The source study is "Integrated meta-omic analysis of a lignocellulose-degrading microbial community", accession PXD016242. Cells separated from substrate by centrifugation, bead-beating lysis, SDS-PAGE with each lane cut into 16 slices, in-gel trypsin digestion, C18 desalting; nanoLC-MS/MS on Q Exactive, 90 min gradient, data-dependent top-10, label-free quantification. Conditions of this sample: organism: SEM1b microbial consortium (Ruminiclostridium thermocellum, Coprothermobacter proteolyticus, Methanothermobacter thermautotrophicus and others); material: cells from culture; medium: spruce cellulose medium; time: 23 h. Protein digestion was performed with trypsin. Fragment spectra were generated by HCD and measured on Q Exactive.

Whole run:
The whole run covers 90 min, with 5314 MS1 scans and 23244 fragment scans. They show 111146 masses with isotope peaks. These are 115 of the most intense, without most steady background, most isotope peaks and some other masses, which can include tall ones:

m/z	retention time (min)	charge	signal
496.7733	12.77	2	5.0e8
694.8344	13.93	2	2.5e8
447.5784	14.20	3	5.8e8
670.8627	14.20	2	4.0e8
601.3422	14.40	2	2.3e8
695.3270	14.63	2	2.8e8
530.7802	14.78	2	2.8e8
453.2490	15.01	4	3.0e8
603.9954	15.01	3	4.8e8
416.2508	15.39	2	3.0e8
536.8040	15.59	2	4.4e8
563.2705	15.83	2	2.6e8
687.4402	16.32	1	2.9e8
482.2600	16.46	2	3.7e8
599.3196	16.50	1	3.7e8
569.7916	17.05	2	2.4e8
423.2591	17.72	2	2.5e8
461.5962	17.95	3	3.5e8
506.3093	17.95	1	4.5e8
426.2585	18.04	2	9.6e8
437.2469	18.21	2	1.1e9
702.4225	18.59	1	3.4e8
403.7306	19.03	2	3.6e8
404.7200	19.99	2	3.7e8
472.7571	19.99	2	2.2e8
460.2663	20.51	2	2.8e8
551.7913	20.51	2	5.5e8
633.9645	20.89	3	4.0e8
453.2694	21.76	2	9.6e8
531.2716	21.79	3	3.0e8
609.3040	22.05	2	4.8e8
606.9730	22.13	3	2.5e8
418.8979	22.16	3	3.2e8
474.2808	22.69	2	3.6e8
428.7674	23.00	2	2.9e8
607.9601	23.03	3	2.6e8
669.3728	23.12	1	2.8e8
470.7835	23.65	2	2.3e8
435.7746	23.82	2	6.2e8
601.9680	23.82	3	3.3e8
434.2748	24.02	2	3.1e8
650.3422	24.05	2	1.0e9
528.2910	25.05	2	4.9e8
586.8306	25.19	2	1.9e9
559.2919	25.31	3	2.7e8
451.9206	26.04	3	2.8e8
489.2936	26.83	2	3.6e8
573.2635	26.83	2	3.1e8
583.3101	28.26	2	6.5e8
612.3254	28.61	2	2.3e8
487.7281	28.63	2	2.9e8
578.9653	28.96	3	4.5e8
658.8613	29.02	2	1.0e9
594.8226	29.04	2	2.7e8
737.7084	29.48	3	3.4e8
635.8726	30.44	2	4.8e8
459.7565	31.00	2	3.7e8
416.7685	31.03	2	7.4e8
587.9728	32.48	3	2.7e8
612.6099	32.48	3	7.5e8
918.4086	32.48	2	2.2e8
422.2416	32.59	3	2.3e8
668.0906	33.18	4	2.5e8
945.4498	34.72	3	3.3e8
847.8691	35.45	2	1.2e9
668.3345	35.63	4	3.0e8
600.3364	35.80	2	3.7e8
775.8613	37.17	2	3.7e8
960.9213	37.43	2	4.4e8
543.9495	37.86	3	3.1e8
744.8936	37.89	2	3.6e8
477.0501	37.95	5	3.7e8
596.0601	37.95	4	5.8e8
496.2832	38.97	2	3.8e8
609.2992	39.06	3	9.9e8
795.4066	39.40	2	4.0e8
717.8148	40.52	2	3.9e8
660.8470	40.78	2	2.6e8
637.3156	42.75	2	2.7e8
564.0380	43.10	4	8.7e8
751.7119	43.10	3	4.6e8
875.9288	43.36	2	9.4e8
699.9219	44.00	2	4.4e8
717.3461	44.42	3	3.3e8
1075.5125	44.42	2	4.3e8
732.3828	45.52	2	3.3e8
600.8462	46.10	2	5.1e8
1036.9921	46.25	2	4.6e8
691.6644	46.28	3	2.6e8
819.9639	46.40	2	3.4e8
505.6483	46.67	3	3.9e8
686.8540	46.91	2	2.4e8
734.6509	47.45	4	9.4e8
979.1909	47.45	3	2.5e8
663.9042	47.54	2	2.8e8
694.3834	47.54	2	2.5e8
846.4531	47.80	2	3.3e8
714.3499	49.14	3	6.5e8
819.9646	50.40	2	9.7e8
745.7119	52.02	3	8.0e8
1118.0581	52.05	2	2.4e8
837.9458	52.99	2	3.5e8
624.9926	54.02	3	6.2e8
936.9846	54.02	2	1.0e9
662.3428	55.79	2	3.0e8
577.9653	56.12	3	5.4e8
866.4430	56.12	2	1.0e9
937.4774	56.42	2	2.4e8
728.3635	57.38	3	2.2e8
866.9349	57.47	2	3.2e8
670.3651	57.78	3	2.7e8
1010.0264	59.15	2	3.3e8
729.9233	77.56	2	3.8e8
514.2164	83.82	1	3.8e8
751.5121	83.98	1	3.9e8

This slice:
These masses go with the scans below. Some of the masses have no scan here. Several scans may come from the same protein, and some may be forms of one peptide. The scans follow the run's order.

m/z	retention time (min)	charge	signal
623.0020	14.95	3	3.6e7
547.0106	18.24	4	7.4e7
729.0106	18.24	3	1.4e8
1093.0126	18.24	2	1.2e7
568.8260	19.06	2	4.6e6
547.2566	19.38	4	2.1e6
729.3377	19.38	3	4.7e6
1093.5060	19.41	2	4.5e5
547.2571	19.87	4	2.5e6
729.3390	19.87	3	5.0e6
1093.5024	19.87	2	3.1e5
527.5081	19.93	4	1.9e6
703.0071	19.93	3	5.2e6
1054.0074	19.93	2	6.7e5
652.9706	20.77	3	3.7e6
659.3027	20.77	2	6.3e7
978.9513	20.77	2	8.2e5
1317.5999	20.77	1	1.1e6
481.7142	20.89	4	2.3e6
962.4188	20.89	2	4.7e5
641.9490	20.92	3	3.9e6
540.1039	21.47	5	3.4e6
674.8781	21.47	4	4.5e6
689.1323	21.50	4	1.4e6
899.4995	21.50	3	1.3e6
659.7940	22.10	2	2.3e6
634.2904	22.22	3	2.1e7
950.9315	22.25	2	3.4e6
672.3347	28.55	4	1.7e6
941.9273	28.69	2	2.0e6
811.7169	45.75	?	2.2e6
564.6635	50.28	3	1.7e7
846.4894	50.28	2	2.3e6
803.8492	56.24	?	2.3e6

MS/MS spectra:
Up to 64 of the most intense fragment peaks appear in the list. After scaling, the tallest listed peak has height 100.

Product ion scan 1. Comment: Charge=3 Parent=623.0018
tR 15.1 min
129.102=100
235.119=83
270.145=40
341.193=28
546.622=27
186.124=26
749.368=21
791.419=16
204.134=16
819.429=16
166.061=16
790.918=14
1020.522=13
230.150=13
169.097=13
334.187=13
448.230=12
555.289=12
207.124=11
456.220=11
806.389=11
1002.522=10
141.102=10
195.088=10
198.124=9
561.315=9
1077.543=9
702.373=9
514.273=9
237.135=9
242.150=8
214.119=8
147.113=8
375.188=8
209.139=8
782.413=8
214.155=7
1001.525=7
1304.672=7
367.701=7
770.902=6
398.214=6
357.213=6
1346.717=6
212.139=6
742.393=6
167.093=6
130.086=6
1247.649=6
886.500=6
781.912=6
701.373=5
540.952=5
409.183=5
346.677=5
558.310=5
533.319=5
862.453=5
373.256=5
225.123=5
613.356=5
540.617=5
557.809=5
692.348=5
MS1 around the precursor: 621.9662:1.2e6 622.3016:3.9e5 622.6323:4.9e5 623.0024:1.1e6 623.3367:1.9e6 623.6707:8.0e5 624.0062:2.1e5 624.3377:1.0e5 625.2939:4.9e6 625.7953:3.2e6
Suggested sequence: TKPH[Carbamidomethyl]VNIGTIGHVDHGK, 70%; something else, 30%
Annotation: 129.10 = y1-H2O; 341.19 = y3; 546.62 = y15+++; 186.12 = y2-H2O; 749.37 = y7; 204.13 = y2; 819.43 = y15++; 1020.52 = y10; 230.15 = b2; 555.29 = y5; 456.22 = y4; 514.27 = y14+++; 147.11 = y1; 375.19 = y7++; 367.70 = b6++; 770.90 = y14++; 1346.72 = y13; 212.14 = b2-H2O; 130.09 = y1-NH3; 1247.65 = y12; 409.18 = internal GHVD; 346.68 = y6++; 862.45 = y8; 692.35 = y6

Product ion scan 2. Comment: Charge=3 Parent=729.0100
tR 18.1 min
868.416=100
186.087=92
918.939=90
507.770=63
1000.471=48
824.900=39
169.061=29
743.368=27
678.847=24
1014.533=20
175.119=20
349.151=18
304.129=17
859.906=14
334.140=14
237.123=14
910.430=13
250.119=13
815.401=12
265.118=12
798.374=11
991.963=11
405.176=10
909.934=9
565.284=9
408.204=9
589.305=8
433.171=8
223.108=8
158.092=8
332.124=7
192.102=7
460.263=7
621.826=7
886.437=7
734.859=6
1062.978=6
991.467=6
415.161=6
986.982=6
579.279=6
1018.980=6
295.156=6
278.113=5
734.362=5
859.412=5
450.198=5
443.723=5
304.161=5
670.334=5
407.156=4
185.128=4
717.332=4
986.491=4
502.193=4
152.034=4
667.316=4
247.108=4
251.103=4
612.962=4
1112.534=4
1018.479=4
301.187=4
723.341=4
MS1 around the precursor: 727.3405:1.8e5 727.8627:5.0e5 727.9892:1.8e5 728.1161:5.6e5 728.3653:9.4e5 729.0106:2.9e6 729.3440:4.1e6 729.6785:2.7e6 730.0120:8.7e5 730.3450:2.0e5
Suggested sequence: ANYTSYENIDKAPEERER, 99%
Annotation: 868.42 = y14++; 186.09 = b2; 918.94 = y15++; 507.77 = y8++; 1000.47 = y16++; 824.90 = y13++; 169.06 = b2-NH3; 743.37 = y12++; 678.85 = y11++; 1014.53 = y8; 175.12 = y1; 349.15 = b3; 859.91 = y14-NH3++; 237.12 = internal YT-CO; 910.43 = y15-NH3++; 250.12 = internal NY-CO; 815.40 = y6; 265.12 = internal YT; 798.37 = y6-NH3; 991.96 = y16-NH3++; 909.93 = y15-H2O++; 565.28 = y9++; 408.20 = y6++; 589.31 = y4; 433.17 = b4-NH3; 223.11 = internal SY-CO; 158.09 = a2; 332.12 = b3-NH3; 460.26 = y3; 621.83 = y10++; 886.44 = y7; 734.86 = y12-NH3++; 991.47 = y16-H2O++; 295.16 = y4++; 278.11 = internal NY; 734.36 = y12-H2O++; 859.41 = y14-H2O++; 450.20 = b4; 443.72 = y7++; 304.16 = y2; 670.33 = y11-NH3++; 407.16 = internal YEN; 667.32 = y16+++; 247.11 = internal YT-H2O; 251.10 = internal SY; 612.96 = y15+++; 1112.53 = y9-NH3; 723.34 = precursor-NH3+++

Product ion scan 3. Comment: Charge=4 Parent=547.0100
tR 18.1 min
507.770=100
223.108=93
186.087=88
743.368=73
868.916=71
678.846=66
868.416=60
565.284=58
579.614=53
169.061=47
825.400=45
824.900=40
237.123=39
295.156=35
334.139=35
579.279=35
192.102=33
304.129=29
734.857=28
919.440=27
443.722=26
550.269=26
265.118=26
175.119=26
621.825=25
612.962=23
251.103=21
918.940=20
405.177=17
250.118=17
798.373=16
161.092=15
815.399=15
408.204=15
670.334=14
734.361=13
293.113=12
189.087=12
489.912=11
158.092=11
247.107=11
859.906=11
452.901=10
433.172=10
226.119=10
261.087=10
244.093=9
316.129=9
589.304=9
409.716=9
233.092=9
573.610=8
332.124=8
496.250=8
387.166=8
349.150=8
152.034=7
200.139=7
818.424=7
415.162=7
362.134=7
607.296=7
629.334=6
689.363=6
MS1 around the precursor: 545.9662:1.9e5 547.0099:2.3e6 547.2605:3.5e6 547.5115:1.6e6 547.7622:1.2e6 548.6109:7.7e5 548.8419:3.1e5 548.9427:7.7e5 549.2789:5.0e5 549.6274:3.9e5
Same neutral mass as scan 2, in a different charge state and at about the same time. The peaks in common include that scan's y9++, y10++, y11++, y12++, y13++, y14++, y15++ and y15+++.
Suggested sequence: ANYTSYENIDKAPEERER, 99%
Annotation: 507.77 = y8++; 223.11 = internal SY-CO; 186.09 = b2; 743.37 = y12++; 868.92 = y14++ M+1; 678.85 = y11++; 868.42 = y14++; 565.28 = y9++; 579.61 = y14+++ M+1; 169.06 = b2-NH3; 825.40 = y13++ M+1; 824.90 = y13++; 237.12 = internal YT-CO; 295.16 = y4++; 579.28 = y14+++; 734.86 = y12-NH3++; 919.44 = y15++ M+1; 443.72 = y7++; 550.27 = y13+++; 265.12 = internal YT; 175.12 = y1; 621.83 = y10++; 612.96 = y15+++; 251.10 = internal SY; 918.94 = y15++; 798.37 = y6-NH3; 161.09 = internal TS-CO; 815.40 = y6; 408.20 = y6++; 670.33 = y11-NH3++; 734.36 = y12-H2O++; 293.11 = internal YE; 189.09 = internal TS; 158.09 = a2; 247.11 = internal YT-H2O; 859.91 = y14-NH3++; 452.90 = y11+++; 433.17 = b4-NH3; 244.09 = internal EN; 589.30 = y4; 233.09 = internal SY-H2O; 332.12 = b3-NH3; 349.15 = b3; 200.14 = internal KA

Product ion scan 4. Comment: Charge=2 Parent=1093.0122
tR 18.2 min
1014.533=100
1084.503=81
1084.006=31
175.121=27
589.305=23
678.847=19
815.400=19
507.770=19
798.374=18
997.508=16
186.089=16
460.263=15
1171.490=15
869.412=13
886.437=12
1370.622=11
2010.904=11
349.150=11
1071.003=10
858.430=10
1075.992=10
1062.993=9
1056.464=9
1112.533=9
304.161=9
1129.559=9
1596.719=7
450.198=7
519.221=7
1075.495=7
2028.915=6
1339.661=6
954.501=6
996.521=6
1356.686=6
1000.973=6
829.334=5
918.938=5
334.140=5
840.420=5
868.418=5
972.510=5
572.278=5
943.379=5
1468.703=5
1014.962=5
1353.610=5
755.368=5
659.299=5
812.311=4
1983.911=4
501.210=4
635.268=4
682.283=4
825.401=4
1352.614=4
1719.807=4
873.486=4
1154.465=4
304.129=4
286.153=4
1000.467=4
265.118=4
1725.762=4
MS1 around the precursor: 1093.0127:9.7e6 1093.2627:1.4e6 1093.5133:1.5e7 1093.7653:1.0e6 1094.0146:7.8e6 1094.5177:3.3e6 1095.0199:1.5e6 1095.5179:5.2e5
The same neutral mass as scan 3, in a different charge state and at about the same time. Shared peaks include scan 3's b2, b3, y1, y4, y6, y11++, y14++ and y15++.
Suggested sequence: ANYTSYENIDKAPEERER, 99%
Annotation: 1014.53 = y8; 1084.50 = precursor-NH3++; 1084.01 = precursor-H2O++; 175.12 = y1; 589.31 = y4; 678.85 = y11++; 815.40 = y6; 798.37 = y6-NH3; 997.51 = y8-NH3; 186.09 = b2; 460.26 = y3; 1171.49 = b10; 869.41 = y7-NH3; 886.44 = y7; 1370.62 = b12; 2010.90 = b17; 349.15 = b3; 1056.46 = b9; 1112.53 = y9-NH3; 304.16 = y2; 1129.56 = y9; 1596.72 = b14; 450.20 = b4; 519.22 = b5-H2O; 1339.66 = y11-NH3; 996.52 = y8-H2O; 1356.69 = y11; 1000.97 = y16++ M+1; 829.33 = b7; 918.94 = y15++; 868.42 = y14++; 572.28 = y4-NH3; 943.38 = b8; 1468.70 = y12-NH3; 1353.61 = b12-H2O M+1; 812.31 = b7-NH3; 682.28 = b6-H2O; 1352.61 = b12-H2O; 1154.47 = b10-NH3; 286.15 = y2-H2O; 1000.47 = y16++; 265.12 = internal YT; 1725.76 = b15

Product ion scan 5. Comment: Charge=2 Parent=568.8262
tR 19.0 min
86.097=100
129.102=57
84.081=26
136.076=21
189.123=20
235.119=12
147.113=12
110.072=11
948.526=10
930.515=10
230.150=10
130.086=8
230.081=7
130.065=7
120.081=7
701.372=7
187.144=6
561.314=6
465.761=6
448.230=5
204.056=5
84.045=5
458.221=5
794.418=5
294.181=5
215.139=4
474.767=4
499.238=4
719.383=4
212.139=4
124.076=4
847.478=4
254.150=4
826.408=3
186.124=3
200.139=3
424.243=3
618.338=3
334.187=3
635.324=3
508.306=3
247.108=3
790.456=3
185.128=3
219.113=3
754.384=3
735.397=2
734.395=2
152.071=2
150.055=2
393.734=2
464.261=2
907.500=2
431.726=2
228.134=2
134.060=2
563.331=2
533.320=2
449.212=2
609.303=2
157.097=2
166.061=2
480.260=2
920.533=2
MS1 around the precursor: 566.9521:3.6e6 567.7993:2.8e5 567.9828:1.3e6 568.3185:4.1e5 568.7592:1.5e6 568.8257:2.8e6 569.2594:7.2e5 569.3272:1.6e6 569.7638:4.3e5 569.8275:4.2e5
Suggested sequence: TKPHVNIGTIG, 99%
Annotation: 86.10 = L/I immonium; 84.08 = K-NH3 immonium; 189.12 = y2; 110.07 = H immonium; 948.53 = b9; 930.52 = b9-H2O; 230.15 = b2; 561.31 = internal PHVNI; 465.76 = b9-H2O++; 448.23 = internal PHVN; 474.77 = b9++; 212.14 = b2-H2O; 847.48 = b8; 424.24 = b8++; 618.34 = internal PHVNIG; 334.19 = internal PHV; 790.46 = b7; 464.26 = b4; 907.50 = y9; 563.33 = b5; 920.53 = a9

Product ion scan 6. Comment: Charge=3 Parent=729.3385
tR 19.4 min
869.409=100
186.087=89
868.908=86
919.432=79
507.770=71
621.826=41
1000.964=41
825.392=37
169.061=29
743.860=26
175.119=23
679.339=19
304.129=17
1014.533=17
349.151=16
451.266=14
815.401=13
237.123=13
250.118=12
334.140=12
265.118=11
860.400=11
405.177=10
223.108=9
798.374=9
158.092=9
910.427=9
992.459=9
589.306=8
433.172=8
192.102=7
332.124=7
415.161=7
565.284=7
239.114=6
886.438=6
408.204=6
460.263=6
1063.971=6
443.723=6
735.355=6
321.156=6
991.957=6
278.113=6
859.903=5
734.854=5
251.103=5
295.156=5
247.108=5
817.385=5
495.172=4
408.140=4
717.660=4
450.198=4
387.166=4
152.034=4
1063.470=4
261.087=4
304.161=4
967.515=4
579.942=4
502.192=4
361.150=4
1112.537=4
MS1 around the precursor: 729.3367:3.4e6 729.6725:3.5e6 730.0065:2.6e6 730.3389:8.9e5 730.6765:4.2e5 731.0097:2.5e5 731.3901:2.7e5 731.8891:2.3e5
Compared with scan 3, the neutral mass is about 0.98 Da heavier. The peaks in common include scan 3's y4, y4++, y6, y6++, y7++, y8++, y9++ and y10++. Shifted by that mass, divided by the ion's charge: that scan's y11++ to 679.34, y12++ to 743.86, y13++ to 825.39, y14++ to 868.91, y15++ to 919.43.
Suggested sequence: ANYTSYEN[Deamidated]IDKAPEERER, 99%
Annotation: 869.41 = y7-NH3; 186.09 = b2; 868.91 = y14++; 919.43 = y15++; 507.77 = y8++; 621.83 = y10++; 1000.96 = y16++; 825.39 = y13++; 169.06 = b2-NH3; 743.86 = y12++; 175.12 = y1; 679.34 = y11++; 1014.53 = y8; 349.15 = b3; 815.40 = y6; 237.12 = internal YT-CO; 250.12 = internal NY-CO; 265.12 = internal YT; 860.40 = y14-NH3++; 223.11 = internal SY-CO; 798.37 = y6-NH3; 158.09 = a2; 910.43 = y15-H2O++; 992.46 = y16-NH3++; 589.31 = y4; 433.17 = b4-NH3; 332.12 = b3-NH3; 565.28 = y9++; 886.44 = y7; 408.20 = y6++; 460.26 = y3; 443.72 = y7++; 735.36 = y12-H2O++ M+1; 321.16 = a3; 991.96 = y16-H2O++; 278.11 = internal NY; 859.90 = y14-H2O++; 734.85 = y12-H2O++; 251.10 = internal SY; 295.16 = y4++; 247.11 = internal YT-H2O; 495.17 = internal SYEN[Deamidated]; 408.14 = internal YEN[Deamidated]; 450.20 = b4; 304.16 = y2; 1112.54 = y9-NH3

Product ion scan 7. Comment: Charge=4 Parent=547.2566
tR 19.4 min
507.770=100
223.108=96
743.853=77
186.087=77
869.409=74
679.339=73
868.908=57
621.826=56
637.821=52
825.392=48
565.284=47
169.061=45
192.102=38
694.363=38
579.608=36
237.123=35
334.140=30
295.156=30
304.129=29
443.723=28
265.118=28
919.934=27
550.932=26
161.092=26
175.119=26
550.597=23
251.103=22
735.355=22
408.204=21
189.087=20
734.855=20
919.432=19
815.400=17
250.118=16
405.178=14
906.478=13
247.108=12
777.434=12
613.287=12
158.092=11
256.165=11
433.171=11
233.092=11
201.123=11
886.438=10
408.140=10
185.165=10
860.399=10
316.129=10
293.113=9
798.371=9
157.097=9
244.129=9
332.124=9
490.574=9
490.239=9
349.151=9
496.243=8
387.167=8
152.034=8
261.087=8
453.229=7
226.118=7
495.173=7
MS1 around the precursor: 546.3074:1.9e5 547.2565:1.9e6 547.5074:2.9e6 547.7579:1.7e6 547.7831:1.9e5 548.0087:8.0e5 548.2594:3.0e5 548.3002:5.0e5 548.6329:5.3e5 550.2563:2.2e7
The same neutral mass as scan 6, in a different charge state and at about the same time. Recurring here: scan 6's y7++, y8++, y9++, y10++, y11++, y13++, y14++ and y15++.
Suggested sequence: ANYTSYEN[Deamidated]IDKAPEERER, 99%
Annotation: 507.77 = y8++; 223.11 = internal SY-CO; 186.09 = b2; 869.41 = y7-NH3; 679.34 = y11++; 868.91 = y14++; 621.83 = y10++; 825.39 = y13++; 565.28 = y9++; 169.06 = b2-NH3; 579.61 = y14+++; 237.12 = internal YT-CO; 295.16 = y4++; 443.72 = y7++; 265.12 = internal YT; 919.93 = y15++ M+1; 550.93 = y13+++ M+1; 161.09 = internal TS-CO; 175.12 = y1; 550.60 = y13+++; 251.10 = internal SY; 735.36 = y12-H2O++ M+1; 408.20 = y6++; 189.09 = internal TS; 734.86 = y12-H2O++; 919.43 = y15++; 815.40 = y6; 247.11 = internal YT-H2O; 613.29 = y15+++; 158.09 = a2; 433.17 = b4-NH3; 233.09 = internal SY-H2O; 886.44 = y7; 408.14 = internal YEN[Deamidated]; 860.40 = y14-NH3++; 293.11 = internal YE; 798.37 = y6-NH3; 244.13 = internal DK; 332.12 = b3-NH3; 349.15 = b3; 496.24 = y12+++; 453.23 = y11+++; 495.17 = internal SYEN[Deamidated]

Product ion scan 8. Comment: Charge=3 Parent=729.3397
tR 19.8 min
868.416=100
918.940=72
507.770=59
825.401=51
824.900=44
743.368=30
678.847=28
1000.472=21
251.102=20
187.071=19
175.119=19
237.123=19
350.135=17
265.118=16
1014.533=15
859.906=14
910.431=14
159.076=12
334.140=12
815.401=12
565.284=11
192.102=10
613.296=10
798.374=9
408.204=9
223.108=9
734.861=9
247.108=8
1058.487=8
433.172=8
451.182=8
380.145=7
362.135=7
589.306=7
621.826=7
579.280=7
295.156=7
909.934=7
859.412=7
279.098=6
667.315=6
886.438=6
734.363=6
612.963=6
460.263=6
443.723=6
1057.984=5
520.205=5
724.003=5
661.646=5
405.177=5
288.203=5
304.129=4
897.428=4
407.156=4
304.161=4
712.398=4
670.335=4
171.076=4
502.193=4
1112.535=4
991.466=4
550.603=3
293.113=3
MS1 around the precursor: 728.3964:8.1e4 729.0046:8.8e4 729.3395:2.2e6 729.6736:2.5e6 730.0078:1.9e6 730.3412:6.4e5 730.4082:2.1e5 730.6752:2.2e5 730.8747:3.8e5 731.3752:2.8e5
The same neutral mass as scan 7, at another charge and at about the same time. A modification may sit on another residue here, which would move the fragments between the two sites. Shared peaks include that scan's y4++, y6, y6++, y7, y7++, y8++, y9++ and y10++.
Suggested sequence: AN[Deamidated]YTSYENIDKAPEERER, 98%
Annotation: 868.42 = y14++; 918.94 = y15++; 507.77 = y8++; 825.40 = y13++ M+1; 824.90 = y13++; 743.37 = y12++; 678.85 = y11++; 1000.47 = y16++; 251.10 = internal SY; 187.07 = b2; 175.12 = y1; 237.12 = internal YT-CO; 350.14 = b3; 265.12 = internal YT; 1014.53 = y8; 859.91 = y14-NH3++; 910.43 = y15-NH3++; 159.08 = a2; 815.40 = y6; 565.28 = y9++; 613.30 = y15+++ M+1; 798.37 = y6-NH3; 408.20 = y6++; 223.11 = internal SY-CO; 734.86 = y12-NH3++; 247.11 = internal YT-H2O; 1058.49 = y17++ M+1; 433.17 = b4-H2O; 451.18 = b4; 380.15 = internal N[Deamidated]YT; 362.14 = internal N[Deamidated]YT-H2O; 589.31 = y4; 621.83 = y10++; 295.16 = y4++; 909.93 = y15-H2O++; 859.41 = y14-H2O++; 279.10 = internal N[Deamidated]Y; 667.32 = y16+++; 886.44 = y7; 734.36 = y12-H2O++; 612.96 = y15+++; 460.26 = y3; 443.72 = y7++; 1057.98 = y17++; 520.21 = b5-H2O; 407.16 = internal YEN; 304.16 = y2; 670.34 = y11-NH3++; 1112.54 = y9-NH3; 991.47 = y16-H2O++; 293.11 = internal YE

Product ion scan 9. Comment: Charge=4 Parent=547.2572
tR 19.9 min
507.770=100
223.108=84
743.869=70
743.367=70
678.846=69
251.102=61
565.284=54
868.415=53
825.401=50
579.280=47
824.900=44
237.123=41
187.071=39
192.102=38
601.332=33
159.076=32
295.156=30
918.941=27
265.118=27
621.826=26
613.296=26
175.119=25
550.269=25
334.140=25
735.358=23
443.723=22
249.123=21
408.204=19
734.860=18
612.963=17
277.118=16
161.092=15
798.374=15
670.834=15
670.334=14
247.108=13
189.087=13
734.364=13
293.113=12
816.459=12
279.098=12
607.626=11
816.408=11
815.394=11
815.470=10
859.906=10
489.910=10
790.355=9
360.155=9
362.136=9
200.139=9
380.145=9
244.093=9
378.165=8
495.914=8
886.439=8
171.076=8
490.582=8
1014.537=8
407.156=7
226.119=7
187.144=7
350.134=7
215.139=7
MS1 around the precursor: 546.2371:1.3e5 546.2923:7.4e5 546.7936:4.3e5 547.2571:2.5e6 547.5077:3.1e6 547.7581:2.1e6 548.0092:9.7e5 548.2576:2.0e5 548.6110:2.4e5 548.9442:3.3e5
The same precursor as scan 7. A modification may sit on another residue here, which would move the fragments between the two sites. The peaks in common include that scan's y4++, y6, y6++, y7, y7++, y8++, y9++ and y10++.
Suggested sequence: AN[Deamidated]YTSYENIDKAPEERER, 95%
Annotation: 507.77 = y8++; 223.11 = internal SY-CO; 743.87 = y12++ M+1; 743.37 = y12++; 678.85 = y11++; 251.10 = internal SY; 565.28 = y9++; 868.42 = y14++; 825.40 = y13++ M+1; 579.28 = y14+++; 824.90 = y13++; 237.12 = internal YT-CO; 187.07 = b2; 159.08 = a2; 295.16 = y4++; 918.94 = y15++; 265.12 = internal YT; 621.83 = y10++; 613.30 = y15+++ M+1; 175.12 = y1; 550.27 = y13+++; 735.36 = y12-NH3++ M+1; 443.72 = y7++; 408.20 = y6++; 734.86 = y12-NH3++; 612.96 = y15+++; 161.09 = internal TS-CO; 798.37 = y6-NH3; 670.83 = y11-NH3++ M+1; 670.33 = y11-NH3++; 247.11 = internal YT-H2O; 189.09 = internal TS; 734.36 = y12-H2O++; 293.11 = internal YE; 279.10 = internal N[Deamidated]Y; 815.39 = y6; 859.91 = y14-NH3++; 790.36 = b14-H2O++; 362.14 = internal N[Deamidated]YT-H2O; 200.14 = internal KA; 380.15 = internal N[Deamidated]YT; 244.09 = internal EN; 495.91 = y12+++; 886.44 = y7; 171.08 = internal TS-H2O; 1014.54 = y8; 407.16 = internal YEN; 350.13 = b3

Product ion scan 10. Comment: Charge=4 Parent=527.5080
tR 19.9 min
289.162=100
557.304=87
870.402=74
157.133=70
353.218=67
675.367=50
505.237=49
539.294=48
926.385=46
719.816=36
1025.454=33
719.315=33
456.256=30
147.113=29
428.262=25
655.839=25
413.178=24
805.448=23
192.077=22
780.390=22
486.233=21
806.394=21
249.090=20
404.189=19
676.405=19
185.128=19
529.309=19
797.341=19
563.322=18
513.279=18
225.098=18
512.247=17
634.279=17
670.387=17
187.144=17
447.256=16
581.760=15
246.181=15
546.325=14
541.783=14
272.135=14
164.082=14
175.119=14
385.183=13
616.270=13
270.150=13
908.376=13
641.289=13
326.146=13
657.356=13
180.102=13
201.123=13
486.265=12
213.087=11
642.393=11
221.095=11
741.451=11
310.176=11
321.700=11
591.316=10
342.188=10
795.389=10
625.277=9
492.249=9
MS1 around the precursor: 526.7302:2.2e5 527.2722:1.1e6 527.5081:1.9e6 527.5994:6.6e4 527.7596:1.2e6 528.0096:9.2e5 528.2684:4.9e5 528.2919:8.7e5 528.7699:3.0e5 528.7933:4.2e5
Suggested sequence: ERGITISTSHVEYETDNR, 99%
Annotation: 289.16 = y2; 557.30 = b5; 505.24 = y4; 539.29 = b5-H2O; 926.39 = y7; 719.82 = y12++ M+1; 1025.45 = y8; 719.32 = y12++; 456.26 = b4; 428.26 = a4; 655.84 = b12++; 413.18 = internal STSH; 404.19 = y3; 529.31 = a5; 797.34 = y6; 225.10 = internal SH; 634.28 = y5; 670.39 = b6; 581.76 = y9++; 541.78 = b10++; 272.14 = y2-NH3; 175.12 = y1; 616.27 = y5-H2O; 270.15 = b5-H2O++; 908.38 = y7-H2O; 326.15 = b3-NH3; 201.12 = internal IS; 642.39 = a6; 591.32 = b11++; 625.28 = y10++

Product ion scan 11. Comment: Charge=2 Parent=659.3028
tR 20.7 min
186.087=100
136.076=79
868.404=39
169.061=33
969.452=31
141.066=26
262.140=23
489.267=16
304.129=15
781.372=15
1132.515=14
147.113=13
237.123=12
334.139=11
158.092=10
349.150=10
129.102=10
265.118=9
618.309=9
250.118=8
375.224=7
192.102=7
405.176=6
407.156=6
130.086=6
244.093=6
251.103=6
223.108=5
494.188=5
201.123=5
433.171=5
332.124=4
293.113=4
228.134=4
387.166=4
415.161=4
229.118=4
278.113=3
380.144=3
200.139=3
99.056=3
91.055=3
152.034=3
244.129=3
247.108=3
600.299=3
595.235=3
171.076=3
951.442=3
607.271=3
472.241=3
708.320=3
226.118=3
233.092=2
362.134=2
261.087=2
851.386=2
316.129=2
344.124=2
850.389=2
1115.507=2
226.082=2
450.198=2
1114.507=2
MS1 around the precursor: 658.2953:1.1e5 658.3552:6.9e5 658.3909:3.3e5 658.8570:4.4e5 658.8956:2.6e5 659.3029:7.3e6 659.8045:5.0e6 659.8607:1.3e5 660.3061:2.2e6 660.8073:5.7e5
Relative to scan 2, the neutral mass is about 867.42 Da lighter. Recurring here: that scan's b2, b3 and b4. Moved by the same mass: that scan's y8 to 147.11 (y1 here).
Suggested sequence: ANYTSYENIDK, 99%
Annotation: 186.09 = b2; 136.08 = Y immonium; 868.40 = y7; 169.06 = b2-NH3; 969.45 = y8; 262.14 = y2; 489.27 = y4; 781.37 = y6; 1132.52 = y9; 147.11 = y1; 237.12 = internal YT-CO; 158.09 = a2; 349.15 = b3; 129.10 = y1-H2O; 265.12 = internal YT; 618.31 = y5; 250.12 = internal NY-CO; 375.22 = y3; 407.16 = internal YEN; 130.09 = y1-NH3; 244.09 = internal EN; 251.10 = internal SY; 223.11 = internal SY-CO; 494.19 = internal SYEN; 201.12 = internal ID-CO; 433.17 = b4-NH3; 332.12 = b3-NH3; 293.11 = internal YE; 228.13 = internal NI; 229.12 = internal ID; 278.11 = internal NY; 380.14 = internal SYE; 200.14 = internal NI-CO; 244.13 = y2-H2O; 247.11 = internal YT-H2O; 600.30 = y5-H2O; 951.44 = y8-H2O; 472.24 = y4-NH3; 233.09 = internal SY-H2O; 362.13 = internal SYE-H2O; 851.39 = y7-H2O M+1; 850.39 = y7-H2O; 1115.51 = y9-H2O M+1; 226.08 = internal EN-H2O; 450.20 = b4; 1114.51 = y9-H2O

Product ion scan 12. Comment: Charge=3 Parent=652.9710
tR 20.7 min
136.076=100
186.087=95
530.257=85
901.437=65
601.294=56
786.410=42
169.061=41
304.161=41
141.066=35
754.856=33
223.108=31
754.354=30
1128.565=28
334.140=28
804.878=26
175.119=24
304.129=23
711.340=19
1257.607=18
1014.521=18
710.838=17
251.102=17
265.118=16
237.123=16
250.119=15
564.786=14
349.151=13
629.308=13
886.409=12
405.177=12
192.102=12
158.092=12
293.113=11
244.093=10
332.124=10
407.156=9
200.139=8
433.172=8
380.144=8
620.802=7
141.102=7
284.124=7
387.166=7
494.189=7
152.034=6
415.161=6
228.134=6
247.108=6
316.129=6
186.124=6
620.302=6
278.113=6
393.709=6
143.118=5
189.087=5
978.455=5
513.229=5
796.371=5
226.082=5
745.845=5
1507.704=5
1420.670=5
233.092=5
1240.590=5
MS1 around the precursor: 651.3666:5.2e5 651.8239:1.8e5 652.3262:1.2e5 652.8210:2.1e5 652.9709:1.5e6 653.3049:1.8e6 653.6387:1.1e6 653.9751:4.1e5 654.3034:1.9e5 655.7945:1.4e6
Compared with scan 2, the neutral mass is about 228.12 Da lighter. The peaks in common include scan 2's b2, b3, y1 and y2. Shifted by that mass, divided by the ion's charge: that scan's y8 to 786.41 (y6 here), y8++ to 393.71 (y6++ here), y11++ to 564.79 (y9++ here), y12++ to 629.31 (y10++ here), y13++ to 710.84 (y11++ here).
Suggested sequence: ANYTSYENIDK[Carbamidomethyl]APEER, 90%
Annotation: 136.08 = Y immonium; 186.09 = b2; 530.26 = y4; 901.44 = y7; 601.29 = y5; 786.41 = y6; 169.06 = b2-NH3; 304.16 = y2; 754.86 = y12++ M+1; 223.11 = internal SY-CO; 754.35 = y12++; 1128.57 = y9; 804.88 = y13++; 175.12 = y1; 711.34 = y11++ M+1; 1257.61 = y10; 1014.52 = y8; 710.84 = y11++; 251.10 = internal SY; 265.12 = internal YT; 237.12 = internal YT-CO; 250.12 = internal NY-CO; 564.79 = y9++; 349.15 = b3; 629.31 = y10++; 886.41 = y14++; 158.09 = a2; 293.11 = internal YE; 244.09 = internal EN; 332.12 = b3-NH3; 407.16 = internal YEN; 200.14 = internal NI-CO; 433.17 = b4-NH3; 380.14 = internal SYE; 620.80 = y10-H2O++ M+1; 494.19 = internal SYEN; 228.13 = internal NI; 247.11 = internal YT-H2O; 620.30 = y10-H2O++; 278.11 = internal NY; 393.71 = y6++; 189.09 = internal TS; 513.23 = y4-NH3; 796.37 = y13-NH3++; 226.08 = internal EN-H2O; 745.85 = y12-NH3++; 1507.70 = y12; 1420.67 = y11; 233.09 = internal SY-H2O; 1240.59 = y10-NH3

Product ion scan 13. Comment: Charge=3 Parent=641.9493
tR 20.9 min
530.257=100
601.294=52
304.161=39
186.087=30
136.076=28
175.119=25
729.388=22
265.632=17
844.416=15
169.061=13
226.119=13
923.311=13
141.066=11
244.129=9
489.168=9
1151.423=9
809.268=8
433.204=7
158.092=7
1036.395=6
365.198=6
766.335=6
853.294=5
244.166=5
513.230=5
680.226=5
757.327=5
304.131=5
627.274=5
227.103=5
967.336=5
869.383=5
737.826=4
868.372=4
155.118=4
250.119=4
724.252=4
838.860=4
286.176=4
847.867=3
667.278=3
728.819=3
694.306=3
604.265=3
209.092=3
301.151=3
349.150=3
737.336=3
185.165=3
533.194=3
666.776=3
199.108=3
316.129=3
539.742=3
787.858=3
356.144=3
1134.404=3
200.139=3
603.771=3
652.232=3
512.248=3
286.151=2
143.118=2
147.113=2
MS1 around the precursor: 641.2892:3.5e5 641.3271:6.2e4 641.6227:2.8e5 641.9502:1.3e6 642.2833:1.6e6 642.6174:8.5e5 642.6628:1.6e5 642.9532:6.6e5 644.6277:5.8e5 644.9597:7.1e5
Compared with scan 12, the neutral mass is about 33.07 Da lighter. Shared peaks include scan 12's b2, b3, y1, y2, y4 and y5. Moved by the same mass, divided by the ion's charge: that scan's y11++ to 694.31, y12++ to 737.83.
Suggested sequence: ANYTSYENIDKAPEER with an aluminium ion in place of three protons (+23.958 Da) (unlocalised), 90%
Annotation: 530.26 = y4; 601.29 = y5; 304.16 = y2; 186.09 = b2; 136.08 = Y immonium; 175.12 = y1; 729.39 = y6; 265.63 = y4++; 844.42 = y7; 169.06 = b2-NH3; 244.13 = internal DK; 433.20 = y3; 158.09 = a2; 365.20 = y6++; 853.29 = b7; 513.23 = y4-NH3; 227.10 = internal PE; 967.34 = b8; 737.83 = y12++; 728.82 = y12-H2O++; 694.31 = y11++; 604.27 = y10-NH3++; 209.09 = internal PE-H2O; 301.15 = y5++; 349.15 = b3; 199.11 = internal PE-CO; 356.14 = internal PEE; 200.14 = internal KA; 603.77 = y10-H2O++; 512.25 = y4-H2O; 286.15 = y2-H2O

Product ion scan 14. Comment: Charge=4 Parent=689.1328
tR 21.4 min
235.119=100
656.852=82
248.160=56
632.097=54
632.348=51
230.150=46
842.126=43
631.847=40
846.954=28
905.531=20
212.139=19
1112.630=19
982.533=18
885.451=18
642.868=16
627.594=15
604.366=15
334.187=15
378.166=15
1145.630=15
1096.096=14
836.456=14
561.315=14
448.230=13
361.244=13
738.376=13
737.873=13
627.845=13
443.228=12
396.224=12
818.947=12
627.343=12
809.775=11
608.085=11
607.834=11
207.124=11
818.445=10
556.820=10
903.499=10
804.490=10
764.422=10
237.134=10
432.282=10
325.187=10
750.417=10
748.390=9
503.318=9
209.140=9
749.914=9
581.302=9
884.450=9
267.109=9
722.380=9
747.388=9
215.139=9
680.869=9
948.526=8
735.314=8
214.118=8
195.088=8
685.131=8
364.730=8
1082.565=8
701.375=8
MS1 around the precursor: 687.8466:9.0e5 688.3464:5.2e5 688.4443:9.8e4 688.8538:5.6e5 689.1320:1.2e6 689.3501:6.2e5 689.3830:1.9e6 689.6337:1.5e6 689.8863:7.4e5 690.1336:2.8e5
Suggested sequence: TKPHVNIGTIGHVDHGK[Carbamidomethyl]TSLTAAITK, 35%; TKPHVNIGTIGHVDH[Carbamidomethyl]GKTSLTAAITK, 35%; something else, 30%
Same sequence; the site is what is uncertain.
Annotation (best match): 248.16 = y2; 632.10 = y24++++ M+1; 632.35 = y24++++ M+2; 230.15 = b2; 842.13 = y24+++; 631.85 = y24++++; 846.95 = y16++; 905.53 = y9; 212.14 = b2-H2O; 982.53 = y19++; 642.87 = y12++; 604.37 = y6; 334.19 = internal PHV; 1145.63 = y22++; 1096.10 = y21++; 561.32 = internal PHVNI; 448.23 = internal PHVN; 361.24 = y3; 818.95 = y15++ M+1; 809.78 = y23+++; 818.45 = y15++; 903.50 = y17++; 804.49 = y8; 432.28 = y4; 750.42 = y14++ M+1; 503.32 = y5; 749.91 = y14++; 948.53 = b9

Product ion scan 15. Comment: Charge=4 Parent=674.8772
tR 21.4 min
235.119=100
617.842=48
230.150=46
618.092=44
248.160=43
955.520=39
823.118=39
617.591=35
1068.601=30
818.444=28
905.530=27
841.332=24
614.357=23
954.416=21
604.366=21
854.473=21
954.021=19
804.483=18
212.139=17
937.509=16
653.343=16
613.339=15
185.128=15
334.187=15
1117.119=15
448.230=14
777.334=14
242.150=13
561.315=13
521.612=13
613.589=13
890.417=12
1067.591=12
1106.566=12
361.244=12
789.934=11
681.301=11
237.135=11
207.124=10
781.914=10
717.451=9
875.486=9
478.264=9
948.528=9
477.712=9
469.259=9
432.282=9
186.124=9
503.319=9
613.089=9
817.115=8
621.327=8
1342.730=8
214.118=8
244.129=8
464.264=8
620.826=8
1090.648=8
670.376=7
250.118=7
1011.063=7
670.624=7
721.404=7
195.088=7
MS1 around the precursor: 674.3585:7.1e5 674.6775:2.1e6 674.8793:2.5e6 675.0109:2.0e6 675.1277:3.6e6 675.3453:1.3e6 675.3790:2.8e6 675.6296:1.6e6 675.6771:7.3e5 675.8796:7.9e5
Compared with scan 5, this peptide measures about 1559.84 Da heavier. The peaks in common include scan 5's b2, b4 and b9.
Suggested sequence: TKPHVNIGTIGHVDHGKTSLTAAITK, 99%
Annotation: 617.84 = y24++++ M+1; 230.15 = b2; 618.09 = y24++++ M+2; 248.16 = y2; 823.12 = y24+++; 617.59 = y24++++; 818.44 = y16++; 905.53 = y9; 614.36 = y12++; 604.37 = y6; 954.02 = y19++; 804.48 = y8; 212.14 = b2-H2O; 334.19 = internal PHV; 1117.12 = y22++; 448.23 = internal PHVN; 561.32 = internal PHVNI; 1067.59 = y21++; 361.24 = y3; 789.93 = y15++; 717.45 = y7; 948.53 = b9; 432.28 = y4; 503.32 = y5; 817.12 = b24+++; 1342.73 = y13; 244.13 = internal TAA; 464.26 = b4; 1090.65 = y11; 670.38 = precursor-H2O++++; 670.62 = precursor-NH3++++; 721.40 = y14++

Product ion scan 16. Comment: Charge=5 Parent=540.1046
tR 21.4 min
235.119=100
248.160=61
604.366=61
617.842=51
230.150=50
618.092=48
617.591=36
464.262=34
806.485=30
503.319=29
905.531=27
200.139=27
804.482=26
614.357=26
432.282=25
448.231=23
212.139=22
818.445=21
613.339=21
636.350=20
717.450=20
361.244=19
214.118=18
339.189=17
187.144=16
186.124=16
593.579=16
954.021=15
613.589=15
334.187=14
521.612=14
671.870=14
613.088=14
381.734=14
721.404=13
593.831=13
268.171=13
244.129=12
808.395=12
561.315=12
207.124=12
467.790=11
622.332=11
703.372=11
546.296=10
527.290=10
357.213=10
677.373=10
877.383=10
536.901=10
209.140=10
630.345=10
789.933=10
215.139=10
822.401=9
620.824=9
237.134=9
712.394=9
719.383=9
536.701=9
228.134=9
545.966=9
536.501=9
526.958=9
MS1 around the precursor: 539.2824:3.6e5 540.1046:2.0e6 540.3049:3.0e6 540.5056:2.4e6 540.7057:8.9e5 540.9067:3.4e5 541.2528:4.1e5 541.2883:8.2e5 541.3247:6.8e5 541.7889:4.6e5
The same neutral mass as scan 15, at another charge and at about the same time. The peaks in common include that scan's y7, y8, y9, y12++, y14++, y15++, y16++ and y19++.
Suggested sequence: TKPHVNIGTIGHVDHGKTSLTAAITK, 99%
Annotation: 235.12 = internal PH; 248.16 = y2; 604.37 = y6; 230.15 = b2; 464.26 = b4; 503.32 = y5; 905.53 = y9; 200.14 = internal NI-CO; 804.48 = y8; 614.36 = y12++; 432.28 = y4; 448.23 = internal PHVN; 212.14 = b2-H2O; 818.45 = y16++; 636.35 = y19+++; 717.45 = y7; 361.24 = y3; 214.12 = internal VN; 339.19 = b6++; 187.14 = internal TI-CO; 186.12 = internal GK; 954.02 = y19++; 334.19 = internal PHV; 671.87 = y13++; 721.40 = y14++; 244.13 = internal TAA; 561.32 = internal PHVNI; 207.12 = internal PH-CO; 546.30 = y16+++ M+1; 527.29 = y15+++ M+1; 357.21 = internal LTAA; 677.37 = b6; 536.90 = precursor-NH3^5 M+1; 209.14 = internal HV-CO; 789.93 = y15++; 215.14 = internal TI; 237.13 = internal HV; 712.39 = y14-H2O++; 536.70 = precursor-NH3^5; 228.13 = internal NI; 545.97 = y16+++; 536.50 = precursor-H2O^5; 526.96 = y15+++

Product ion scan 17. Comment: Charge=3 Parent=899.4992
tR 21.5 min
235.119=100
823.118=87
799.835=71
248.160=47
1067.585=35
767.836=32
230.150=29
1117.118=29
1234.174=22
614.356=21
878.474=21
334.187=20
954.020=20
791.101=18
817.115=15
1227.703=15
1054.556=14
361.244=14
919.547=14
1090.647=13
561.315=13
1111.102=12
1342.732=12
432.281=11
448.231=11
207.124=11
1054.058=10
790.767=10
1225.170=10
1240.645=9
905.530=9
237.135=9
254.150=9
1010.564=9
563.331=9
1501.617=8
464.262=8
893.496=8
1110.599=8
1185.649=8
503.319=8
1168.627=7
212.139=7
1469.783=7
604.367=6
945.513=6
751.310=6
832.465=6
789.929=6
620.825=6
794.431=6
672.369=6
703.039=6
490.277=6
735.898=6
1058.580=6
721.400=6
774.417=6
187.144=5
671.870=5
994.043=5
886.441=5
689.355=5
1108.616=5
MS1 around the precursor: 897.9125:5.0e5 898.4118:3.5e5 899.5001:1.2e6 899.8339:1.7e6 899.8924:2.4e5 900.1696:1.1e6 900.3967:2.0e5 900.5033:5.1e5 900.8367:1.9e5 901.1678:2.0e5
Same neutral mass as scan 15, at another charge and at about the same time. The peaks in common include that scan's y12++, y13, y14++, y15++, y19++, y21++, y22++ and y24+++.
Suggested sequence: TKPHVNIGTIGHVDHGKTSLTAAITK, 99%
Annotation: 235.12 = internal PH; 823.12 = y24+++; 248.16 = y2; 1067.59 = y21++; 230.15 = b2; 1117.12 = y22++; 1234.17 = y24++; 614.36 = y12++; 334.19 = internal PHV; 954.02 = y19++; 791.10 = y23+++ M+1; 1227.70 = y12; 361.24 = y3; 1090.65 = y11; 561.32 = internal PHVNI; 1342.73 = y13; 432.28 = y4; 448.23 = internal PHVN; 207.12 = internal PH-CO; 790.77 = y23+++; 1225.17 = b24++; 905.53 = y9; 237.14 = internal HV; 1010.56 = y20++; 563.33 = b5; 464.26 = b4; 893.50 = precursor-H2O+++; 1185.65 = y23++; 503.32 = y5; 1168.63 = b23++; 212.14 = b2-H2O; 1469.78 = b14; 604.37 = y6; 945.51 = y19-NH3++; 789.93 = y15++; 672.37 = y13++ M+1; 1058.58 = y21-H2O++; 721.40 = y14++; 671.87 = y13++

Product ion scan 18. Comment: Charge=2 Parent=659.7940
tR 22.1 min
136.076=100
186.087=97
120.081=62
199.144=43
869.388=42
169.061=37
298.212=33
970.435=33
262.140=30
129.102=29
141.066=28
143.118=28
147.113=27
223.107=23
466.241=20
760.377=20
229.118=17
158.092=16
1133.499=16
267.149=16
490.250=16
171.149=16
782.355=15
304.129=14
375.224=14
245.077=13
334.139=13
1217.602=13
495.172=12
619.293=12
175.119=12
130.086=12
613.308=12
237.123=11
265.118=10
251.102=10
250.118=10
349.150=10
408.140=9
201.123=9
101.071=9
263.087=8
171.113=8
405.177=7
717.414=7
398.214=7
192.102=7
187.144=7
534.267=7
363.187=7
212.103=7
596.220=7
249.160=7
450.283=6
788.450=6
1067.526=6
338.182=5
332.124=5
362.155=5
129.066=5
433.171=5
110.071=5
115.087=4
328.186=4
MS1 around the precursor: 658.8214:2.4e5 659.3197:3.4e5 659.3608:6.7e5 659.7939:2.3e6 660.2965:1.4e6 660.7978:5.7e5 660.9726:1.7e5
Against scan 11, the neutral mass is about 0.98 Da heavier. Recurring here: that scan's b2, b3, y1, y2 and y3. Moved by the same mass: that scan's y4 to 490.25, y5 to 619.29, y6 to 782.36, y7 to 869.39, y8 to 970.44.
Suggested sequence: ANYTSYEN[Deamidated]IDK, 99%
Annotation: 136.08 = Y immonium; 186.09 = b2; 869.39 = y7; 169.06 = b2-NH3; 970.44 = y8; 262.14 = y2; 129.10 = y1-H2O; 147.11 = y1; 223.11 = internal SY-CO; 229.12 = internal N[Deamidated]I; 158.09 = a2; 1133.50 = y9; 490.25 = y4; 782.36 = y6; 375.22 = y3; 245.08 = internal EN[Deamidated]; 495.17 = internal SYEN[Deamidated]; 619.29 = y5; 130.09 = y1-NH3; 237.12 = internal YT-CO; 265.12 = internal YT; 251.10 = internal SY; 349.15 = b3; 408.14 = internal YEN[Deamidated]; 201.12 = internal N[Deamidated]I-CO; 332.12 = b3-NH3; 433.17 = b4-NH3

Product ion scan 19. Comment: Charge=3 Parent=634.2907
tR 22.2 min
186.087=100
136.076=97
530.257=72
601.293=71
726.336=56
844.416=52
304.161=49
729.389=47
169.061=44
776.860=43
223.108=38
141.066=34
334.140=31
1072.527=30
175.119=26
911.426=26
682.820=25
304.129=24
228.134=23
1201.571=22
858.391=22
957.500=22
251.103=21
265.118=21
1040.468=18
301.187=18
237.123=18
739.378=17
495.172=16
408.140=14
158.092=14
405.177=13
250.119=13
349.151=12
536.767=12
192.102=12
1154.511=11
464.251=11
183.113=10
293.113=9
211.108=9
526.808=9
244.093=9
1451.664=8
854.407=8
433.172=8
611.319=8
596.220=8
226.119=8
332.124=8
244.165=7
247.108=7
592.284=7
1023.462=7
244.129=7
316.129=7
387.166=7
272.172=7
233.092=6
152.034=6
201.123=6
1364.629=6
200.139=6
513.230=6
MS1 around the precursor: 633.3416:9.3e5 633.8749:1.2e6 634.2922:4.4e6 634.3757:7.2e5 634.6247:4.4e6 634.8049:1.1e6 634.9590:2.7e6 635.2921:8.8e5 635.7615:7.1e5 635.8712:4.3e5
Compared with scan 12, this peptide measures about 56.04 Da lighter. The peaks in common include scan 12's b2, b3, y1, y2, y4 and y5. Shifted by that mass, divided by the ion's charge: that scan's y9 to 1072.53, y9++ to 536.77, y10 to 1201.57, y11 to 1364.63, y11++ to 682.82.
Suggested sequence: ANYTSYEN[Deamidated]IDKAPEER, 99%
Annotation: 186.09 = b2; 136.08 = Y immonium; 530.26 = y4; 601.29 = y5; 726.34 = y12++; 844.42 = y7; 304.16 = y2; 729.39 = y6; 169.06 = b2-NH3; 776.86 = y13++; 223.11 = internal SY-CO; 1072.53 = y9; 175.12 = y1; 682.82 = y11++; 1201.57 = y10; 858.39 = y14++; 957.50 = y8; 251.10 = internal SY; 265.12 = internal YT; 237.12 = internal YT-CO; 495.17 = internal SYEN[Deamidated]; 408.14 = internal YEN[Deamidated]; 158.09 = a2; 349.15 = b3; 536.77 = y9++; 293.11 = internal YE; 1451.66 = y12; 433.17 = b4-NH3; 332.12 = b3-NH3; 247.11 = internal YT-H2O; 592.28 = y10-H2O++; 244.13 = internal DK; 233.09 = internal SY-H2O; 1364.63 = y11; 200.14 = internal KA; 513.23 = y4-NH3

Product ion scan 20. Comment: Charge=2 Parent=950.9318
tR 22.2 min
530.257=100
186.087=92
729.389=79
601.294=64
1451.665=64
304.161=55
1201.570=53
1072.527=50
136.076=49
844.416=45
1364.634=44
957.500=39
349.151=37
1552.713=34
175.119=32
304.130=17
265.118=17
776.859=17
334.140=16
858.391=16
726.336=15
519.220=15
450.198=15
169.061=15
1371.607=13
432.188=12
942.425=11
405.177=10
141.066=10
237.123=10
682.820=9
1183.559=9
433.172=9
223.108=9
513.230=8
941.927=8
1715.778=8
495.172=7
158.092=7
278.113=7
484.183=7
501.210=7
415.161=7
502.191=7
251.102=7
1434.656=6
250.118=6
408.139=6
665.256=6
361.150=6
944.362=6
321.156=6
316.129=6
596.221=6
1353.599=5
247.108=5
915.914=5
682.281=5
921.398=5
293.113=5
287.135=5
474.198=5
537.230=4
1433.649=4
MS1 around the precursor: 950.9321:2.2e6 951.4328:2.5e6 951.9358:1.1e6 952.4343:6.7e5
The same neutral mass as scan 19, at another charge and at about the same time. Recurring here: scan 19's y9, y10, y11, y11++, y12, y12++, y13++ and y14++.
Suggested sequence: ANYTSYEN[Deamidated]IDKAPEER, 99%
Annotation: 530.26 = y4; 186.09 = b2; 729.39 = y6; 601.29 = y5; 1451.67 = y12; 304.16 = y2; 1201.57 = y10; 1072.53 = y9; 136.08 = Y immonium; 844.42 = y7; 1364.63 = y11; 957.50 = y8; 349.15 = b3; 1552.71 = y13; 175.12 = y1; 265.12 = internal YT; 776.86 = y13++; 858.39 = y14++; 726.34 = y12++; 519.22 = b5-H2O; 450.20 = b4; 169.06 = b2-NH3; 1371.61 = b12; 432.19 = b4-H2O; 942.43 = precursor-NH3++; 237.12 = internal YT-CO; 682.82 = y11++; 1183.56 = y10-H2O; 433.17 = b4-NH3; 223.11 = internal SY-CO; 513.23 = y4-NH3; 941.93 = precursor-H2O++; 1715.78 = y14; 495.17 = internal SYEN[Deamidated]; 158.09 = a2; 278.11 = internal NY; 251.10 = internal SY; 1434.66 = y12-H2O M+1; 250.12 = internal NY-CO; 408.14 = internal YEN[Deamidated]; 944.36 = b8; 321.16 = a3; 1353.60 = b12-H2O; 247.11 = internal YT-H2O; 682.28 = b6-H2O; 293.11 = internal YE; 287.14 = y2-NH3; 537.23 = b5; 1433.65 = y12-H2O

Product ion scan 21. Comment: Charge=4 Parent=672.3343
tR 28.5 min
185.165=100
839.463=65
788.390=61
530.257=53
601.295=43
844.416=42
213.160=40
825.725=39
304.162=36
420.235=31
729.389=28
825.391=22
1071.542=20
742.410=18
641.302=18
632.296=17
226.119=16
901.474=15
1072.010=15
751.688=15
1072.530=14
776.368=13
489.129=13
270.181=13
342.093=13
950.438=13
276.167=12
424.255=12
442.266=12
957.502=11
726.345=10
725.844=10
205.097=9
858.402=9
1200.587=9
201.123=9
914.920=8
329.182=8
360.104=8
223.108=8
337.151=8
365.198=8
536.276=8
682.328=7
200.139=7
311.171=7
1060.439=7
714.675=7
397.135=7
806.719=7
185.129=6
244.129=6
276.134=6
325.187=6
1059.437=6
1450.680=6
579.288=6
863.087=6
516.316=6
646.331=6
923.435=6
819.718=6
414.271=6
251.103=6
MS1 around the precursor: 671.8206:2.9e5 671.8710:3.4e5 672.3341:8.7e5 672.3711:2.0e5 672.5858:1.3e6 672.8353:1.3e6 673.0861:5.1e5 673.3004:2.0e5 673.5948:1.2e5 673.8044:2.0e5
Compared with scan 12, this peptide measures about 729.42 Da heavier. Recurring here: scan 12's y2, y4 and y5.
Suggested sequence: VLGFQGK[Carbamidomethyl]ANYTSYENIDKAPEER, 70%; something else, 30%
Annotation: 185.17 = a2; 530.26 = y4; 601.30 = y5; 844.42 = y7; 213.16 = b2; 825.73 = y21+++ M+1; 304.16 = y2; 729.39 = y6; 825.39 = y21+++; 1071.54 = y9; 776.37 = y13++; 270.18 = b3; 950.44 = y16++; 957.50 = y8; 726.35 = y12++ M+1; 725.84 = y12++; 205.10 = internal GF; 1200.59 = y10; 914.92 = y15++; 223.11 = internal SY-CO; 365.20 = y6++; 536.28 = y9++; 682.33 = y11++; 200.14 = internal KA; 714.68 = y18+++; 244.13 = internal DK; 276.13 = internal FQ; 1450.68 = y12; 863.09 = y22+++; 251.10 = internal SY

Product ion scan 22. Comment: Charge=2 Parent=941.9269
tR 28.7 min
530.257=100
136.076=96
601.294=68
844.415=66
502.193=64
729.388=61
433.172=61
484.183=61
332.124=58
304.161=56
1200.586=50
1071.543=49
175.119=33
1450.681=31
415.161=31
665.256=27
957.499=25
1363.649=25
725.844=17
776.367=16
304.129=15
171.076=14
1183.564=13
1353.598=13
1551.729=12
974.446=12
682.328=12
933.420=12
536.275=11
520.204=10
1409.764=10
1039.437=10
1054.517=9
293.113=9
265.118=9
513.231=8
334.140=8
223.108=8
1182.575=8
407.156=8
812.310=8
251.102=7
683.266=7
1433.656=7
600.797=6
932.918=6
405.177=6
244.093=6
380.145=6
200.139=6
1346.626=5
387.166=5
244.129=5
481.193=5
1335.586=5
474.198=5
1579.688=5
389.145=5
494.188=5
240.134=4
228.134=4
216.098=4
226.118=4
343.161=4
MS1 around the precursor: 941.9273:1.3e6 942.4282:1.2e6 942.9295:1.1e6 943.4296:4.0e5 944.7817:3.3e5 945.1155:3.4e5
Against scan 12, the neutral mass is about 74.05 Da lighter. Shared peaks include scan 12's y1, y2, y4 and y5.
Suggested sequence: AN[Ammonia-loss]YTSYENIDKAPEER, 70%; something else, 30%
Annotation: 530.26 = y4; 136.08 = Y immonium; 601.29 = y5; 844.42 = y7; 502.19 = b5-H2O; 729.39 = y6; 433.17 = b4; 332.12 = b3; 304.16 = y2; 1200.59 = y10; 1071.54 = y9; 175.12 = y1; 1450.68 = y12; 415.16 = b4-H2O; 665.26 = b6-H2O; 957.50 = y8; 1363.65 = y11; 725.84 = y12++; 776.37 = y13++; 304.13 = a3; 1183.56 = y10-NH3; 1353.60 = b12; 1551.73 = y13; 682.33 = y11++; 933.42 = precursor-NH3++; 536.28 = y9++; 520.20 = b5; 1039.44 = b9; 1054.52 = y9-NH3; 293.11 = internal YE; 265.12 = internal YT; 513.23 = y4-NH3; 223.11 = internal SY-CO; 1182.58 = y10-H2O; 407.16 = internal YEN; 812.31 = b7; 251.10 = internal SY; 683.27 = b6; 1433.66 = y12-NH3; 600.80 = y10++; 932.92 = precursor-H2O++; 405.18 = a4; 244.09 = internal EN; 380.15 = internal SYE; 200.14 = internal KA; 1346.63 = y11-NH3; 244.13 = internal DK; 481.19 = internal TSYE; 1335.59 = b12-H2O; 1579.69 = b14; 389.15 = internal YEN-H2O; 494.19 = internal SYEN; 228.13 = internal NI; 216.10 = internal EN-CO; 343.16 = internal NID

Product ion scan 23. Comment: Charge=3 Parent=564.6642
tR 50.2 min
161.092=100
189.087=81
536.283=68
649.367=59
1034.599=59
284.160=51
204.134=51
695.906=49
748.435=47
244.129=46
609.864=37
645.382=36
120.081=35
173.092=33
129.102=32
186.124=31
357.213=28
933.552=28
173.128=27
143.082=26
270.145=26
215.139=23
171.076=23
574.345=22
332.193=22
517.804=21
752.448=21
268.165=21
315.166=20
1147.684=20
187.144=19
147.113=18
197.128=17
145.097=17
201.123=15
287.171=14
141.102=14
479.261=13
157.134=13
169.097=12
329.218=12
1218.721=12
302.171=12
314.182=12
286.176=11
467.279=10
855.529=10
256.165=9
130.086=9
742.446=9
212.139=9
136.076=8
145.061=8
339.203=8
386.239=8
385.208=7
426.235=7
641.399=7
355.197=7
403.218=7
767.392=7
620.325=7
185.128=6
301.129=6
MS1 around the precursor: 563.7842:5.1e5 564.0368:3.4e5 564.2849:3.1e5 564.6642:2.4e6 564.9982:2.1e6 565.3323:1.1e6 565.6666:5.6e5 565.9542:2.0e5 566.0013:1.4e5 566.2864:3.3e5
Suggested sequence: TSLTAAITK[Carbamidomethyl]VLGFQGK, 90%
Annotation: 161.09 = a2; 189.09 = b2; 536.28 = y5; 649.37 = y6; 1034.60 = y9; 284.16 = b3-H2O; 204.13 = y2; 695.91 = y13++; 748.44 = y7; 244.13 = internal TAA; 609.86 = y11++; 645.38 = y12++; 120.08 = F immonium; 173.09 = internal TA; 129.10 = y1-H2O; 186.12 = y2-H2O; 357.21 = internal LTAA; 933.55 = y8; 173.13 = internal SL-CO; 143.08 = internal AA; 215.14 = internal LT; 171.08 = b2-H2O; 574.35 = y10++; 332.19 = y3; 517.80 = y9++; 752.45 = y14++; 268.17 = internal LTA-H2O; 315.17 = y3-NH3; 1147.68 = y10; 187.14 = internal LT-CO; 147.11 = y1; 197.13 = internal LT-H2O; 145.10 = internal TA-CO; 201.12 = internal SL; 287.17 = internal TK[Carbamidomethyl]; 479.26 = y4; 157.13 = internal AI-CO; 1218.72 = y11; 302.17 = b3; 314.18 = y3-H2O; 286.18 = internal LTA; 467.28 = y8++; 256.17 = internal AAI; 130.09 = y1-NH3; 386.24 = internal TK[Carbamidomethyl]V; 385.21 = b4-H2O; 403.22 = b4; 185.13 = internal AI

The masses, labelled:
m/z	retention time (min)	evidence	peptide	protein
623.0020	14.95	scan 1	TKPH[Carbamidomethyl]VNIGTIGHVDHGK (uncertain)	tuf, if the peptide is right
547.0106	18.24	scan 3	ANYTSYENIDKAPEERER	tuf
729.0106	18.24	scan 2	ANYTSYENIDKAPEERER	tuf
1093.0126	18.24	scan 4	ANYTSYENIDKAPEERER	tuf
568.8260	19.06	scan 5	TKPHVNIGTIG	tuf
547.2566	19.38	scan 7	ANYTSYEN[Deamidated]IDKAPEERER	tuf
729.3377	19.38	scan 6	ANYTSYEN[Deamidated]IDKAPEERER	tuf
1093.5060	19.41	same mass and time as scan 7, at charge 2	ANYTSYEN[Deamidated]IDKAPEERER	tuf
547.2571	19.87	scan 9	AN[Deamidated]YTSYENIDKAPEERER	tuf
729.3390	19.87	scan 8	AN[Deamidated]YTSYENIDKAPEERER	tuf
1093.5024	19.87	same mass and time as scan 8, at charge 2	AN[Deamidated]YTSYENIDKAPEERER	tuf
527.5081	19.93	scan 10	ERGITISTSHVEYETDNR	tuf
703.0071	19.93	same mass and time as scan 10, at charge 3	ERGITISTSHVEYETDNR	tuf
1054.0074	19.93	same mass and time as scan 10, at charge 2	ERGITISTSHVEYETDNR	tuf
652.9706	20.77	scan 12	ANYTSYENIDK[Carbamidomethyl]APEER	tuf
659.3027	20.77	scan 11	ANYTSYENIDK	tuf
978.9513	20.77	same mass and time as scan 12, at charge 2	ANYTSYENIDK[Carbamidomethyl]APEER	tuf
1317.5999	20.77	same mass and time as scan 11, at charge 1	ANYTSYENIDK	tuf
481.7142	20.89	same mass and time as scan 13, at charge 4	ANYTSYENIDKAPEER, carrying an aluminium ion in place of three protons (+23.958 Da) at an undetermined site	tuf
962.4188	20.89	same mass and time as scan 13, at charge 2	ANYTSYENIDKAPEER with an aluminium ion in place of three protons (+23.958 Da) (unlocalised)	tuf
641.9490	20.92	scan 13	ANYTSYENIDKAPEER with an aluminium ion in place of three protons (+23.958 Da) (unlocalised)	tuf
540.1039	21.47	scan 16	TKPHVNIGTIGHVDHGKTSLTAAITK	tuf
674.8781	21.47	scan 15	TKPHVNIGTIGHVDHGKTSLTAAITK	tuf
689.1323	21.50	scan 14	TKPHVNIGTIGHVDHGK[Carbamidomethyl]TSLTAAITK (only a guess)	tuf, if the peptide is right
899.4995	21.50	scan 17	TKPHVNIGTIGHVDHGKTSLTAAITK	tuf
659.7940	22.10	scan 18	ANYTSYEN[Deamidated]IDK	tuf
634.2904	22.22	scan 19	ANYTSYEN[Deamidated]IDKAPEER	tuf
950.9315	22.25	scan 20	ANYTSYEN[Deamidated]IDKAPEER	tuf
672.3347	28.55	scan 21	VLGFQGK[Carbamidomethyl]ANYTSYENIDKAPEER (uncertain)	tuf, if the peptide is right
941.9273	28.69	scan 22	AN[Ammonia-loss]YTSYENIDKAPEER (uncertain)	tuf, if the peptide is right
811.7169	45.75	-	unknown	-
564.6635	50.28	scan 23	TSLTAAITK[Carbamidomethyl]VLGFQGK	tuf
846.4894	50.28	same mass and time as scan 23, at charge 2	TSLTAAITK[Carbamidomethyl]VLGFQGK	tuf
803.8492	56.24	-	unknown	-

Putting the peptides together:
- Scans 2, 3, 4, 5, 6, 7, 8, 9, 10, 11, 12, 13, 15, 16, 17, 18, 19, 20 and 23: 7 peptides of Elongation factor Tu (tuf, A3DJ00, Acetivibrio thermocellus). These scans cover residues 9-75 of its 400 residues. Scans 1, 14, 21 and 22 may belong here too.